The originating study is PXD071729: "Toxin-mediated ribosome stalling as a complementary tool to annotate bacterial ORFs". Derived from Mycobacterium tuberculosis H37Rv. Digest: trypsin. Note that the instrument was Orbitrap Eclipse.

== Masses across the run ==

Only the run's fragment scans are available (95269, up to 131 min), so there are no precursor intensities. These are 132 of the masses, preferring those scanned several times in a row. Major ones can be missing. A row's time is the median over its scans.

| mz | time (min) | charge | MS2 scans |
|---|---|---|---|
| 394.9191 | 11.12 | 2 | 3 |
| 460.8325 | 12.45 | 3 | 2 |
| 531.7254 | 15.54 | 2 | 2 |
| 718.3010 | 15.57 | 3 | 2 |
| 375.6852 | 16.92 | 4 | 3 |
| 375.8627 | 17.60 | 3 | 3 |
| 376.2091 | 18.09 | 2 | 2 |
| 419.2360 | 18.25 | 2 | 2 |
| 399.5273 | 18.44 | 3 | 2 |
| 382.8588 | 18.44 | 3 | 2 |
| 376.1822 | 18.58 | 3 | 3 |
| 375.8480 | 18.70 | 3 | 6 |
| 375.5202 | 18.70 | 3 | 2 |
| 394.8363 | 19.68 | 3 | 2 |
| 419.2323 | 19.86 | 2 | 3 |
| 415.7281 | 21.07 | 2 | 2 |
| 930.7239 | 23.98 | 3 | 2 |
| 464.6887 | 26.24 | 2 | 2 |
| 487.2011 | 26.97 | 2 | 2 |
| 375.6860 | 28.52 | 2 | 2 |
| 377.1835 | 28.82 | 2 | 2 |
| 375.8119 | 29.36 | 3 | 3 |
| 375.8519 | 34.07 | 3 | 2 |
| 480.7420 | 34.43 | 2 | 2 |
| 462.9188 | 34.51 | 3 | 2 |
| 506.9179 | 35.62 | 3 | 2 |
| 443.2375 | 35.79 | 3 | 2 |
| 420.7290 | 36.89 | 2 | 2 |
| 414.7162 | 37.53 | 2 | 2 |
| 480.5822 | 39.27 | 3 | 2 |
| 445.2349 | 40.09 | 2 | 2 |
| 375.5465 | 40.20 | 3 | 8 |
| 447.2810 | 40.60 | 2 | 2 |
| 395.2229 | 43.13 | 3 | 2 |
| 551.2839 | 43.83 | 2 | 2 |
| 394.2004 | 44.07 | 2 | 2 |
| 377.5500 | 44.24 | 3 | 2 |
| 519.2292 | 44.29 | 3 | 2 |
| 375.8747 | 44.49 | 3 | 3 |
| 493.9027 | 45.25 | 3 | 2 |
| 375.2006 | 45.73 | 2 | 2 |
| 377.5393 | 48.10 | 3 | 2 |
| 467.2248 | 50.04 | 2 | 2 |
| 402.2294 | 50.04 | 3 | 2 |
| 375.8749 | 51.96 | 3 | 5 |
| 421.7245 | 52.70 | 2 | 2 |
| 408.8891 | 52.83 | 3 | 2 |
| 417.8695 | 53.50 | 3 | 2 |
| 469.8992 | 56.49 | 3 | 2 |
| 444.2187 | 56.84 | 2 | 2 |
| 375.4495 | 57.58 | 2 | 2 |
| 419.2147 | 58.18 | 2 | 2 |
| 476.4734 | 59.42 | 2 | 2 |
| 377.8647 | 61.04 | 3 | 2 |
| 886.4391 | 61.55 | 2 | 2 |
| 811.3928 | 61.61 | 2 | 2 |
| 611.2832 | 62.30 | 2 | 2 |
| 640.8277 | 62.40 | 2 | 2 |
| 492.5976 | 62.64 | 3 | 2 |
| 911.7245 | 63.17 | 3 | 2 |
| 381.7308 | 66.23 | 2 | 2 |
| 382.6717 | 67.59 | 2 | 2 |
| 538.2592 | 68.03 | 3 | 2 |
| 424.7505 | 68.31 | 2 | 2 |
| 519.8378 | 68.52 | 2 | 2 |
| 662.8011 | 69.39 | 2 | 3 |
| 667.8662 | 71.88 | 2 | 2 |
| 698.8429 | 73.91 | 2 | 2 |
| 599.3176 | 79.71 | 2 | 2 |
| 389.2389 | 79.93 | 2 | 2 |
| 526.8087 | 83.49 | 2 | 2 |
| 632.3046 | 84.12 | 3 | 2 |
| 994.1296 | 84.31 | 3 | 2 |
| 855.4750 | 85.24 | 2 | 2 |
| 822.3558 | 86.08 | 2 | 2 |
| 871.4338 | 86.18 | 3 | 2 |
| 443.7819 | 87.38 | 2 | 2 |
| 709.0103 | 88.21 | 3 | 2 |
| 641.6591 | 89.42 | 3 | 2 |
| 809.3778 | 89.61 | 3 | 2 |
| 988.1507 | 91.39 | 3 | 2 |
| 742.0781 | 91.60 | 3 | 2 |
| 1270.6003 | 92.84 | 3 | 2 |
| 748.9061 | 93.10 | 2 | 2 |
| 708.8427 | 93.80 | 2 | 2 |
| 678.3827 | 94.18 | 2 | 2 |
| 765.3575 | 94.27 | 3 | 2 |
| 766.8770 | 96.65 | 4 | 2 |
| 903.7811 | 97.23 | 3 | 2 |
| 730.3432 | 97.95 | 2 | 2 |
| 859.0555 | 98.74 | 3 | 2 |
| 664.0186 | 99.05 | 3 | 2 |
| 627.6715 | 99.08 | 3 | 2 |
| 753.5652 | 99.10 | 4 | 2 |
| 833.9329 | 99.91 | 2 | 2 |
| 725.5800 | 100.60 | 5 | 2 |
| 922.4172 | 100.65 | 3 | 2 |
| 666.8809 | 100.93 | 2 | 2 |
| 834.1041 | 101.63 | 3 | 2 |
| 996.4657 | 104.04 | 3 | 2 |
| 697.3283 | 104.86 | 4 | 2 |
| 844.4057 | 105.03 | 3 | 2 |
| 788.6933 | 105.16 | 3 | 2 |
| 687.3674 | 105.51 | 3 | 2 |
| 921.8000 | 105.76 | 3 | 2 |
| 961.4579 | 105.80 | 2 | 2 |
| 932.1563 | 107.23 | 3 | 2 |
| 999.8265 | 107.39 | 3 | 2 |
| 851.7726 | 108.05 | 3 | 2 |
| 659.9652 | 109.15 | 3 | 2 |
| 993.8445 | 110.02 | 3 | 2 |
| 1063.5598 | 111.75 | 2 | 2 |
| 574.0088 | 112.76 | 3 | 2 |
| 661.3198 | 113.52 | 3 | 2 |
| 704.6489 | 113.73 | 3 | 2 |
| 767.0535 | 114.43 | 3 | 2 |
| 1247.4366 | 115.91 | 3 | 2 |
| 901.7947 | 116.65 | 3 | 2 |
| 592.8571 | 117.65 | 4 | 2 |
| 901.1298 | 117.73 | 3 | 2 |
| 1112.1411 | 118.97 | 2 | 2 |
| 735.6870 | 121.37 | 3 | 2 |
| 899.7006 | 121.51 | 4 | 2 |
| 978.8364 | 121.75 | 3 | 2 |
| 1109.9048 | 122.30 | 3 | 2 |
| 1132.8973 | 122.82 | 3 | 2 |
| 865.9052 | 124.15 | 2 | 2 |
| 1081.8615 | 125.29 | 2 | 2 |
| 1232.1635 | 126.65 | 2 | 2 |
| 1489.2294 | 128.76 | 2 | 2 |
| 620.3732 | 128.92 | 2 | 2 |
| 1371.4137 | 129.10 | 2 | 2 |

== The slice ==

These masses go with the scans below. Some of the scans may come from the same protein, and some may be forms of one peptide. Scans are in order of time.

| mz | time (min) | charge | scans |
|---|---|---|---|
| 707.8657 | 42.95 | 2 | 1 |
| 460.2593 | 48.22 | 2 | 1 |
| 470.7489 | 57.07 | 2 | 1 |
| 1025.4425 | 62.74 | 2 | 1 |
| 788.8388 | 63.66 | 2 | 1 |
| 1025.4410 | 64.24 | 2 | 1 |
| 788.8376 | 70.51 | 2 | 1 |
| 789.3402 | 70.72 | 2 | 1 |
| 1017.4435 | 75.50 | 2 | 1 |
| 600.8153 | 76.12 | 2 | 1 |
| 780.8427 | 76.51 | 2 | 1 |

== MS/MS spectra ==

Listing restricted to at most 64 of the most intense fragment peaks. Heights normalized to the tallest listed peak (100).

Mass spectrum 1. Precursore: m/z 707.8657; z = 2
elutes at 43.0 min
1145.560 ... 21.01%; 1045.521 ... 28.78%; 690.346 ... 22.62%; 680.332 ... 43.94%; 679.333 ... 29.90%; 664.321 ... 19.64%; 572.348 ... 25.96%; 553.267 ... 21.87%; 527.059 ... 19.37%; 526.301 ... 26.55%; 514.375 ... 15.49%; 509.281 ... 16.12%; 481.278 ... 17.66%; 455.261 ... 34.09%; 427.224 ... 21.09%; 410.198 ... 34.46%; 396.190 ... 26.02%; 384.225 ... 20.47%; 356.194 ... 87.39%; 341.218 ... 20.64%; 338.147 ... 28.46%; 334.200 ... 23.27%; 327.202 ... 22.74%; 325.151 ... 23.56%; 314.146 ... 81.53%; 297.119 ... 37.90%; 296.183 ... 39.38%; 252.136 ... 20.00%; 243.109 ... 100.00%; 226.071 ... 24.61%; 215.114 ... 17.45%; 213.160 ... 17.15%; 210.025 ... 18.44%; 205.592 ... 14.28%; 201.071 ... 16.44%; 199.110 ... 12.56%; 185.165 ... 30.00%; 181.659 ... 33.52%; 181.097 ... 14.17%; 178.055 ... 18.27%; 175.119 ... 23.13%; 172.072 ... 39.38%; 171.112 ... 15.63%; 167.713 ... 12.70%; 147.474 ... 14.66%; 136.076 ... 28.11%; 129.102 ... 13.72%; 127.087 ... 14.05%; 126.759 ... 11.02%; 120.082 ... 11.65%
Likeliest peptide: none found

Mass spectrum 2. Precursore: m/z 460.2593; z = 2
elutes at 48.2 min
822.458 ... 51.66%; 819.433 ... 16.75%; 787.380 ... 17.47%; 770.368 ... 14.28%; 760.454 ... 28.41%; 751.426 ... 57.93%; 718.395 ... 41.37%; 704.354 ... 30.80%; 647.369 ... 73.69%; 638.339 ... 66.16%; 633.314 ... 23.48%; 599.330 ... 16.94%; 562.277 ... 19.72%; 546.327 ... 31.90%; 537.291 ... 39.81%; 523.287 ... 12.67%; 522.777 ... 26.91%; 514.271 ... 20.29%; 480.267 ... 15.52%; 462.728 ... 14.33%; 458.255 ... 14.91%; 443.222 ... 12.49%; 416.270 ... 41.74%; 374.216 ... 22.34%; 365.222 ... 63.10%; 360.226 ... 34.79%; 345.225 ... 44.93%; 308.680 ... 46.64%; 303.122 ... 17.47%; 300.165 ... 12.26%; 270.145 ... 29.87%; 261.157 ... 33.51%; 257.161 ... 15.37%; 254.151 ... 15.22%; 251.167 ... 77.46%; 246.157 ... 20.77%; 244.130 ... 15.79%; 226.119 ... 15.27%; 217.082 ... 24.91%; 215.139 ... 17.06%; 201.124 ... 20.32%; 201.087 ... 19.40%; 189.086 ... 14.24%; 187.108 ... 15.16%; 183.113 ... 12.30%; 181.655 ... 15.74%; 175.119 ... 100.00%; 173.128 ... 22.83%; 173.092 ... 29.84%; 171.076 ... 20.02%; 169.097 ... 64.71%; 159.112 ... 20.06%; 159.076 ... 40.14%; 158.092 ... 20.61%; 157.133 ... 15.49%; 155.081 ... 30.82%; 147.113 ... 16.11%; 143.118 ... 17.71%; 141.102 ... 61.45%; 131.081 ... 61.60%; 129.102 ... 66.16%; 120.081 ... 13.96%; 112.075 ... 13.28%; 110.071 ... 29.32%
Likeliest peptide: PALTGPHAR - near certain, 99%
Protein: Copper-sensing transcriptional repressor CsoR (csoR, P9WP49)
Annotation: 110.07 = immonium H; 141.10 = a2; 158.09 = y1-NH3; 169.10 = b2; 175.12 = y1; 246.16 = y2; 365.22 = b4-H2O; 480.27 = y4; 537.29 = y5; 638.34 = y6; 751.43 = y7; 822.46 = y8

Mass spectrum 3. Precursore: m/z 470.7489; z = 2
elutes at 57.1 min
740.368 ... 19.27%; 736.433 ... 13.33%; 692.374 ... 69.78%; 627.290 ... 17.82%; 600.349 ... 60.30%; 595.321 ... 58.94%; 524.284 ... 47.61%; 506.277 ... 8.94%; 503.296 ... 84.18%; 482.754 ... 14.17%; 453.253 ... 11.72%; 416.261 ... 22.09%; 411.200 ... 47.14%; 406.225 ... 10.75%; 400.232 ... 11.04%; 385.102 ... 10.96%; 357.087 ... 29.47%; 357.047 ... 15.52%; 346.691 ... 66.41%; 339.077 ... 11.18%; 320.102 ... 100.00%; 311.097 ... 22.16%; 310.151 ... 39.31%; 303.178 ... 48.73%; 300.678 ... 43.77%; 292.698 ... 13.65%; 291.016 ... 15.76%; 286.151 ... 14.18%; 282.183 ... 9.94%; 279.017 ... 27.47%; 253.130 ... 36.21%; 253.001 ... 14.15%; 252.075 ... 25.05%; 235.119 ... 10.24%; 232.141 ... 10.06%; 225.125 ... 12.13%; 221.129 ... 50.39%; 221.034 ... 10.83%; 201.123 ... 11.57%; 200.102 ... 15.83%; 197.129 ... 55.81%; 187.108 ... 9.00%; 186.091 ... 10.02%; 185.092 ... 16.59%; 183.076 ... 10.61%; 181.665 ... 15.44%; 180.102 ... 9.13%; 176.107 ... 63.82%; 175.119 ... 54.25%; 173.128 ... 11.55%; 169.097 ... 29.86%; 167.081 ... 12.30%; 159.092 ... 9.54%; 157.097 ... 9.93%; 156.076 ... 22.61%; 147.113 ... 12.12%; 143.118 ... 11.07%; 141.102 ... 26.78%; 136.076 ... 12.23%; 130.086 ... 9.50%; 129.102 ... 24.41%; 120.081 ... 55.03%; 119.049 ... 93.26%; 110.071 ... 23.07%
Likeliest peptide: FTPALTGPH - near certain, 99%
Protein: Copper-sensing transcriptional repressor CsoR (csoR, P9WP49)
Annotation: 110.07 = immonium H; 120.08 = immonium F; 156.08 = y1; 221.13 = a2; 235.12 = y2-H2O; 253.13 = y2; 282.18 = internal-PAL; 310.15 = y3; 346.69 = y7^2; 411.20 = y4; 506.28 = y5-H2O; 524.28 = y5; 595.32 = y6; 692.37 = y7

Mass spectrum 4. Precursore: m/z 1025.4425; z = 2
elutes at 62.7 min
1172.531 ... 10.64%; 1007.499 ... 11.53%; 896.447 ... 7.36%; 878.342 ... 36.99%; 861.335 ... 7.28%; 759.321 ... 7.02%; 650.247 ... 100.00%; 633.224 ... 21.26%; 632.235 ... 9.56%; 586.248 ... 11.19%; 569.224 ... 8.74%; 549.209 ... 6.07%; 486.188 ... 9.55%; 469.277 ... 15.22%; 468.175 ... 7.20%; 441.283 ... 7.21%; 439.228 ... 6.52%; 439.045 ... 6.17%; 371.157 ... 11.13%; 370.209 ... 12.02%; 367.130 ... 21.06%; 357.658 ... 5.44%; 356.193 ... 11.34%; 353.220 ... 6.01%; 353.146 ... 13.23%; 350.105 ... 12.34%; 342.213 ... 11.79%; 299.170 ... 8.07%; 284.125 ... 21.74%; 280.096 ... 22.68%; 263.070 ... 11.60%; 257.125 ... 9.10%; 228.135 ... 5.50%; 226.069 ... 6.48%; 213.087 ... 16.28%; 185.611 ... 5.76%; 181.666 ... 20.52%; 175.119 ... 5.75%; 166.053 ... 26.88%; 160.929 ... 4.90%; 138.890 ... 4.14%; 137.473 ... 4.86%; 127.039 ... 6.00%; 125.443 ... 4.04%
Likeliest peptide: LGGAAVGESATEEPMPDASNM[Oxidation] - very likely, 90%
Protein: Copper-sensing transcriptional repressor CsoR (csoR, P9WP49)
Annotation: 166.05 = y1; 213.09 = internal-PD; 228.14 = b3; 257.13 = internal-GGAA; 263.07 = y2-NH3; 280.10 = y2; 284.13 = internal-PDA; 299.17 = b4; 342.21 = a5; 350.11 = y3-NH3; 367.13 = y3; 370.21 = b5; 371.16 = internal-PDAS; 441.28 = a6; 469.28 = b6; 586.25 = y6-CH4SO; 632.24 = y6-H2O; 633.22 = y6-NH3; 650.25 = y6; 878.34 = y8; 896.45 = b11-H2O; 1172.53 = b13

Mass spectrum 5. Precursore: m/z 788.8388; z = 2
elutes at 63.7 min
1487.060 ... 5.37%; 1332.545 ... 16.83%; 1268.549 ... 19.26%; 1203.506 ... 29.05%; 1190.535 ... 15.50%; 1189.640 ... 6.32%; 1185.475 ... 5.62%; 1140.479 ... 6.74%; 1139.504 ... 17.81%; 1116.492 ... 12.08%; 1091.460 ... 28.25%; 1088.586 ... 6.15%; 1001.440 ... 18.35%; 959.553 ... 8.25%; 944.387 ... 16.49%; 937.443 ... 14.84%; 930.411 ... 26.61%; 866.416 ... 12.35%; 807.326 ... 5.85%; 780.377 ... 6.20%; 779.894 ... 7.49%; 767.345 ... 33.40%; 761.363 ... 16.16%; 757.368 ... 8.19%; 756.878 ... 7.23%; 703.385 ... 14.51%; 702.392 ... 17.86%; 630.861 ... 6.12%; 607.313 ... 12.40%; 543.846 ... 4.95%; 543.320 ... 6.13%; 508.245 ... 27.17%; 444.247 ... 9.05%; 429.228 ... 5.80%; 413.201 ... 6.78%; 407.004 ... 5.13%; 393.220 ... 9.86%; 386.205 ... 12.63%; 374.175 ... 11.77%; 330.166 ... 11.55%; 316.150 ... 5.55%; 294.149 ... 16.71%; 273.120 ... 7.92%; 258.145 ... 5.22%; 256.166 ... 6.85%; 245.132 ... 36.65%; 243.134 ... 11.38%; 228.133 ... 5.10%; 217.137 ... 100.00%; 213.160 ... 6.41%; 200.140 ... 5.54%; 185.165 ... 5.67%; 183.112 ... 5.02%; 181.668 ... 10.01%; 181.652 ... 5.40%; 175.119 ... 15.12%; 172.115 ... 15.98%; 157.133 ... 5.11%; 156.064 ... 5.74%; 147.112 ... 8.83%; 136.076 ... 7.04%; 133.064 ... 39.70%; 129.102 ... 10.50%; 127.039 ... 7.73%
Likeliest peptide: MLESDAYC[Carbamidomethyl]VDVM[Oxidation]K - near certain, 99%
Protein: Copper-sensing transcriptional repressor CsoR (csoR, P9WP49)
Annotation: 129.10 = y1-H2O; 136.08 = immonium Y; 147.11 = y1; 217.14 = a2; 243.13 = internal-LE; 245.13 = b2; 294.15 = y2; 330.17 = internal-LES; 374.18 = b3; 393.22 = y3; 444.25 = y4-CH4SO; 508.25 = y4; 607.31 = y5; 767.35 = y6; 930.41 = y7; 937.44 = y8-CH4SO; 1001.44 = y8; 1139.50 = y10-CH4SO; 1203.51 = y10; 1268.55 = y11-CH4SO; 1332.55 = y11

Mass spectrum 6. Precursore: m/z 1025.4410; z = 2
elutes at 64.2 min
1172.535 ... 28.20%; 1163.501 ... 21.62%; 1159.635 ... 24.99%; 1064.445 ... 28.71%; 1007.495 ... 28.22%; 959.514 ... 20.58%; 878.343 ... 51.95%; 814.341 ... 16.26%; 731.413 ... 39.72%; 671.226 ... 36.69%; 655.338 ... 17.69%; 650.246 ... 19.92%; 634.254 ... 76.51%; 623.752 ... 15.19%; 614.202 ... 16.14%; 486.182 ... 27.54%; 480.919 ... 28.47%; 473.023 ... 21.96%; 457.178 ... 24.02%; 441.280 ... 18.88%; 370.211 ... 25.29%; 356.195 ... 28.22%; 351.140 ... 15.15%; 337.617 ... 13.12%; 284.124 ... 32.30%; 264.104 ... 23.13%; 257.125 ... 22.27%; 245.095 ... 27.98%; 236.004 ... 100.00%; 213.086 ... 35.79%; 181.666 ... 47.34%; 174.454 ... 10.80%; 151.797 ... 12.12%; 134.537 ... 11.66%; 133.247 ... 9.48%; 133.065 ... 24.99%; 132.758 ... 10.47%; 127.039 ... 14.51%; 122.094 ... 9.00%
Same precursor as scan 4, but 2 min later. A modification may sit on another residue here, which would move the fragments between the two sites. Recurring here: scan 4's b5, b13 and y8.
Likeliest peptide: LGGAAVGESATEEPM[Oxidation]PDASNM - very likely, 90%
Protein: Copper-sensing transcriptional repressor CsoR (csoR, P9WP49)
Annotation: 257.13 = internal-GGAA; 264.10 = y2; 284.12 = internal-PDA; 351.14 = y3; 370.21 = b5; 457.18 = internal-PM[Oxidation]PD; 634.25 = y6; 655.34 = b8; 814.34 = y8-CH4SO; 878.34 = y8; 1172.54 = b13

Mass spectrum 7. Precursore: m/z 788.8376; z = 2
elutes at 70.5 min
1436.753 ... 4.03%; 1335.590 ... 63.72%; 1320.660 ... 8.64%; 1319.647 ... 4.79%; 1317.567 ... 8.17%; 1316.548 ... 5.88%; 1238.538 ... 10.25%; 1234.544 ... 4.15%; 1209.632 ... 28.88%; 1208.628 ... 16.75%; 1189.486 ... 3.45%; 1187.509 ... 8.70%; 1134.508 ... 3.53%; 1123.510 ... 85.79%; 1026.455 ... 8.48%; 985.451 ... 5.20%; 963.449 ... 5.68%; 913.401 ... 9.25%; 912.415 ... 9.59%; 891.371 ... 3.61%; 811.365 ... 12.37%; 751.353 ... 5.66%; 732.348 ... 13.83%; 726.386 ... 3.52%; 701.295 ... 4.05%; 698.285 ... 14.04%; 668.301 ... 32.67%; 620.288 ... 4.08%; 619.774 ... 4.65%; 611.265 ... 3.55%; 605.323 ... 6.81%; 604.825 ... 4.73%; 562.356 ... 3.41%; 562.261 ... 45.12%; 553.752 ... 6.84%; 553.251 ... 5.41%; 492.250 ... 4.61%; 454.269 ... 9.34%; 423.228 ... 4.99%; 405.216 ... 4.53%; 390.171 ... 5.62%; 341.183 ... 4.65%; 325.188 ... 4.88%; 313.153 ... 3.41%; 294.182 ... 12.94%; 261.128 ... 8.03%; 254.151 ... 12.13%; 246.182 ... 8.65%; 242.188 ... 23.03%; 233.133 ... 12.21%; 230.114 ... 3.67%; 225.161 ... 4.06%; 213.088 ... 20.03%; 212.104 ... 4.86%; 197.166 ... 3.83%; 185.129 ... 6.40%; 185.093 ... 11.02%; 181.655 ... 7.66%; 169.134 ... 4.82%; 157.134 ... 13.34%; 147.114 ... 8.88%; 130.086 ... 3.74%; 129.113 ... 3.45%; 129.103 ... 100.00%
Likeliest peptide: M[Oxidation]LESDAYC[Carbamidomethyl]VDVMK - very likely, 90%
Protein: Copper-sensing transcriptional repressor CsoR (csoR, P9WP49)
Annotation: 129.10 = y1-H2O; 130.09 = y1-NH3; 147.11 = y1; 233.13 = a2; 261.13 = b2; 390.17 = b3; 492.25 = y4; 751.35 = y6; 985.45 = y8; 1187.51 = y10; 1316.55 = y11

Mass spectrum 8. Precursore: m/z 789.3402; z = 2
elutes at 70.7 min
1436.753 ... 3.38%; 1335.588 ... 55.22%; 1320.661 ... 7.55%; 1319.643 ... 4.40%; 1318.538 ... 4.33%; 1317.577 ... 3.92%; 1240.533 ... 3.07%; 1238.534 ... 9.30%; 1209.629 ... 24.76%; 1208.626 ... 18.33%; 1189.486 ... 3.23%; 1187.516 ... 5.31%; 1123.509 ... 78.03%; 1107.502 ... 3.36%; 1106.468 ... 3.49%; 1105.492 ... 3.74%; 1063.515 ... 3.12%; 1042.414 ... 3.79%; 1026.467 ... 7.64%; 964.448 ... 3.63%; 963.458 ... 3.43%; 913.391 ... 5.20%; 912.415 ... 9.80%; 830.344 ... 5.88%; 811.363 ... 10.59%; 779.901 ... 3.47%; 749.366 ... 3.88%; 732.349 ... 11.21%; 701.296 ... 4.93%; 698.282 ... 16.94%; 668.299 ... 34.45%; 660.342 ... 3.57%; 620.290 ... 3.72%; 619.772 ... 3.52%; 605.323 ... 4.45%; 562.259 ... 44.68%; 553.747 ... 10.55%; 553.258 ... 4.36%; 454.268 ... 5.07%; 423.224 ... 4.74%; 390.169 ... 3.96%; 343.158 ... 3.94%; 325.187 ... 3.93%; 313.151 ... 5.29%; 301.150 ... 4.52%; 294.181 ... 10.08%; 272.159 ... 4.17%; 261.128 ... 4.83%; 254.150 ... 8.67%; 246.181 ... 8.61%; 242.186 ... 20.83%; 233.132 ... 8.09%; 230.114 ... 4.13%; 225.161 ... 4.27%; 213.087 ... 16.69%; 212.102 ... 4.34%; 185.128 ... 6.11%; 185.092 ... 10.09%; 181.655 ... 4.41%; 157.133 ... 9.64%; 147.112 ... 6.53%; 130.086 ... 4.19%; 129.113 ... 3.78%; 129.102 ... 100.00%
Likeliest peptide: not identified

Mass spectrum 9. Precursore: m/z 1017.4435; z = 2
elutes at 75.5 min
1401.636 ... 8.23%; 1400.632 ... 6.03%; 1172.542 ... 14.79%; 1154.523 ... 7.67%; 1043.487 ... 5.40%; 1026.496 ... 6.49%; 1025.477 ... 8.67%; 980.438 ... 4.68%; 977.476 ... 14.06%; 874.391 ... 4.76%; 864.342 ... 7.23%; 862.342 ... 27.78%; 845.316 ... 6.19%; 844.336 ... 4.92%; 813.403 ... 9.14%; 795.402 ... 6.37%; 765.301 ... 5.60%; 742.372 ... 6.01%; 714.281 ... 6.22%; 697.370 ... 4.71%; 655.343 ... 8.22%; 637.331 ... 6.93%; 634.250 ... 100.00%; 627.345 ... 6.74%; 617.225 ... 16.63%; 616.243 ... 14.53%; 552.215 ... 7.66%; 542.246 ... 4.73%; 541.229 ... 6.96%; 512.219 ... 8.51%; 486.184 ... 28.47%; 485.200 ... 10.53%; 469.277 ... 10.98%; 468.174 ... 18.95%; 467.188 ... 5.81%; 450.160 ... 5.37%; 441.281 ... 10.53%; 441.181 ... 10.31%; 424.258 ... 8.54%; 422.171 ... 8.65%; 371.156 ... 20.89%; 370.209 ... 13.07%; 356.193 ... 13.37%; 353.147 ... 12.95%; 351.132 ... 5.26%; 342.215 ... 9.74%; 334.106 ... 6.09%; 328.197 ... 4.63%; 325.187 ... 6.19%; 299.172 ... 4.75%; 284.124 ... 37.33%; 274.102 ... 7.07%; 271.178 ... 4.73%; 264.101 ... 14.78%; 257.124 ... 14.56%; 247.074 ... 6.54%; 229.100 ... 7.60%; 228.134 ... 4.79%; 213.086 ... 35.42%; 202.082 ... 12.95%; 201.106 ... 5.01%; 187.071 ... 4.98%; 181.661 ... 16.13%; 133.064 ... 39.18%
Relative to scan 6, the neutral mass is about 15.99 Da lighter. Recurring here: scan 6's b5, b8, b13, y2, y3 and y6. Moved by the same mass: that scan's y8 to 862.34.
Likeliest peptide: LGGAAVGESATEEPMPDASNM - near certain, 99%
Protein: Copper-sensing transcriptional repressor CsoR (csoR, P9WP49)
Annotation: 187.07 = internal-GE; 201.11 = internal-PM-CO; 202.08 = internal-SN; 213.09 = internal-PD; 228.13 = b3; 229.10 = internal-PM; 247.07 = y2-NH3; 257.12 = internal-GGAA; 264.10 = y2; 271.18 = a4; 274.10 = internal-GES; 284.12 = internal-PDA; 299.17 = b4; 334.11 = y3-NH3; 342.22 = a5; 351.13 = y3; 370.21 = b5; 371.16 = internal-PDAS; 422.17 = y4; 441.18 = internal-PMPD; 441.28 = a6; 469.28 = b6; 485.20 = internal-PDASN; 512.22 = internal-PMPDA; 616.24 = y6-H2O; 617.23 = y6-NH3; 627.35 = a8; 634.25 = y6; 637.33 = b8-H2O; 655.34 = b8; 742.37 = b9; 795.40 = b10-H2O; 813.40 = b10; 844.34 = y8-H2O; 845.32 = y8-NH3; 862.34 = y8; 1025.48 = b12-H2O; 1043.49 = b12; 1154.52 = b13-H2O; 1172.54 = b13; 1400.63 = b15; 1401.64 = b15 iso1

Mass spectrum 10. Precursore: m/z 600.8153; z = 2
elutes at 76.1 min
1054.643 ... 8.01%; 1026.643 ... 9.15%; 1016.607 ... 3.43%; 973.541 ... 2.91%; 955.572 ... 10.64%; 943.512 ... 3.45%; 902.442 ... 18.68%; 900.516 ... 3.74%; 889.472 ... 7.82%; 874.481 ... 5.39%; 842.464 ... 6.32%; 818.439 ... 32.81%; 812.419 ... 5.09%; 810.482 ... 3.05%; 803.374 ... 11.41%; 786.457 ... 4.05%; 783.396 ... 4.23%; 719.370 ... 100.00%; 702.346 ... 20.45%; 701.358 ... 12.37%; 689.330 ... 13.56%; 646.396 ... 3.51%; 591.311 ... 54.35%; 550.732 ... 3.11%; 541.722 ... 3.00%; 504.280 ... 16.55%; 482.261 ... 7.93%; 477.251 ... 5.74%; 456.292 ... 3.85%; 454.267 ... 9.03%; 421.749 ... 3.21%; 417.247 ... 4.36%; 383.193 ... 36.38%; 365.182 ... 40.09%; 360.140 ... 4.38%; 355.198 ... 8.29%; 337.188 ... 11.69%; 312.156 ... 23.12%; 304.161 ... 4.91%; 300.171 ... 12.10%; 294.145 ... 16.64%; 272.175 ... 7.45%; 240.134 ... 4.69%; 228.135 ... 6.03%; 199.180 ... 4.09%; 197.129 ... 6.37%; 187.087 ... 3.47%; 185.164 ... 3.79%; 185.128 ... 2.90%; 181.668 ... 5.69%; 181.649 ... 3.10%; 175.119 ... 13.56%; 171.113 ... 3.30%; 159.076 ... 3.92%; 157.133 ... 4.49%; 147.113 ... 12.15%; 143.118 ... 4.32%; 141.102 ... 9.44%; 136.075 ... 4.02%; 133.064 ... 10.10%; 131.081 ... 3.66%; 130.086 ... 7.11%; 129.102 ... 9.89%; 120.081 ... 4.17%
Likeliest peptide: [Gln->pyro-Glu]-QISAVQSSLER - near certain, 99%
Protein: Copper-sensing transcriptional repressor CsoR (csoR, P9WP49)
Annotation: 131.08 = internal-SA-CO; 143.12 = internal-AV-CO; 159.08 = internal-SA; 171.11 = internal-AV; 175.12 = y1; 197.13 = a2; 228.14 = internal-VQ; 294.15 = b3-H2O; 304.16 = y2; 312.16 = b3; 355.20 = a4; 365.18 = b4-H2O; 383.19 = b4; 417.25 = y3; 454.27 = a5; 482.26 = b5; 504.28 = y4; 591.31 = y5; 701.36 = y6-H2O; 702.35 = y6-NH3; 719.37 = y6; 818.44 = y7; 889.47 = y8
Probably mixed in: LWVNPDC[Carbamidomethyl]GLK, charge 2, m/z 601.31; its peaks: 147.11 = y1; 300.17 = b2; 477.25 = y4; 689.33 = y6; 803.37 = y7; 902.44 = y8

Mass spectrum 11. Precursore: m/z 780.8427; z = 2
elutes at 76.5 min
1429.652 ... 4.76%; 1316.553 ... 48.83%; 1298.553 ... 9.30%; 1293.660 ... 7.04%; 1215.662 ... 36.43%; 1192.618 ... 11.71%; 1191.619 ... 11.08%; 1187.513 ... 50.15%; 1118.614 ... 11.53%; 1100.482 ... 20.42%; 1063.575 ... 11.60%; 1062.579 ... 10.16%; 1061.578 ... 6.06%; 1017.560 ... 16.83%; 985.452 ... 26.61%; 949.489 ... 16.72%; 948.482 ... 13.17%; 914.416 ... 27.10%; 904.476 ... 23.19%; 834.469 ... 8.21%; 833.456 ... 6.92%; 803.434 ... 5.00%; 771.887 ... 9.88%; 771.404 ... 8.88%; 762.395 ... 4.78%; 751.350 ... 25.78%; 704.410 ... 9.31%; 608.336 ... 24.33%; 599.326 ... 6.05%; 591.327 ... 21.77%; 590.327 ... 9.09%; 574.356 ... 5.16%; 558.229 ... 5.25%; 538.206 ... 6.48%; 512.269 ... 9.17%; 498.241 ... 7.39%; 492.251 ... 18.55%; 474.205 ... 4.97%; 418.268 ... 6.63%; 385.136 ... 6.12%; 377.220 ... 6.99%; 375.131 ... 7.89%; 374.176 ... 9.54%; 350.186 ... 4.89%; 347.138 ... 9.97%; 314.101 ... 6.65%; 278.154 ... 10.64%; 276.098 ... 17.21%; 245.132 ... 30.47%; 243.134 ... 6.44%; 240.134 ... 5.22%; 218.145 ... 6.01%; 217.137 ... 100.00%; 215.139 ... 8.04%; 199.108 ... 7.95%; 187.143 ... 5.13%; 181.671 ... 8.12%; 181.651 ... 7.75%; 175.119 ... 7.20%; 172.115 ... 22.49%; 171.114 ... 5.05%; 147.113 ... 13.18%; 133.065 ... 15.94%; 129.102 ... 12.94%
Relative to scan 7, this peptide measures about 15.99 Da lighter. Recurring here: scan 7's y1, y4, y6, y8, y10 and y11. Shifted by that mass: that scan's b2 to 245.13, b3 to 374.18.
Likeliest peptide: MLESDAYC[Carbamidomethyl]VDVMK - near certain, 99%
Protein: Copper-sensing transcriptional repressor CsoR (csoR, P9WP49)
Annotation: 129.10 = y1-H2O; 147.11 = y1; 215.14 = internal-LE-CO; 217.14 = a2; 243.13 = internal-LE; 245.13 = b2; 278.15 = y2; 374.18 = b3; 377.22 = y3; 474.21 = internal-C[Carbamidomethyl]VDV; 492.25 = y4; 558.23 = b5-H2O; 591.33 = y5; 751.35 = y6; 914.42 = y7; 985.45 = y8; 1100.48 = y9; 1187.51 = y10; 1298.55 = y11-H2O; 1316.55 = y11; 1429.65 = y12

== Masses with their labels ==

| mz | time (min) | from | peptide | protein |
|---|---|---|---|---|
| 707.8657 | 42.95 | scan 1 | unassigned | - |
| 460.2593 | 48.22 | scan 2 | PALTGPHAR | csoR |
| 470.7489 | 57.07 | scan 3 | FTPALTGPH | csoR |
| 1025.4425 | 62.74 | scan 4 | LGGAAVGESATEEPMPDASNM[Oxidation] | csoR |
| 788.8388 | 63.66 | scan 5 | MLESDAYC[Carbamidomethyl]VDVM[Oxidation]K | csoR |
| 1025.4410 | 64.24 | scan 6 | LGGAAVGESATEEPM[Oxidation]PDASNM | csoR |
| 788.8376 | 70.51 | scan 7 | M[Oxidation]LESDAYC[Carbamidomethyl]VDVMK | csoR |
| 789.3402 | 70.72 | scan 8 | unassigned | - |
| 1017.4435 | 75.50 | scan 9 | LGGAAVGESATEEPMPDASNM | csoR |
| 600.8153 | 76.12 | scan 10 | [Gln->pyro-Glu]-QISAVQSSLER | csoR |
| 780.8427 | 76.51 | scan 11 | MLESDAYC[Carbamidomethyl]VDVMK | csoR |

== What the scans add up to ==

- Scans 2, 3, 4, 5, 6, 7, 9, 10 and 11: 5 peptides of Copper-sensing transcriptional repressor CsoR (csoR, P9WP49). These scans cover residues 29-52 and 88-119 of its 119 residues.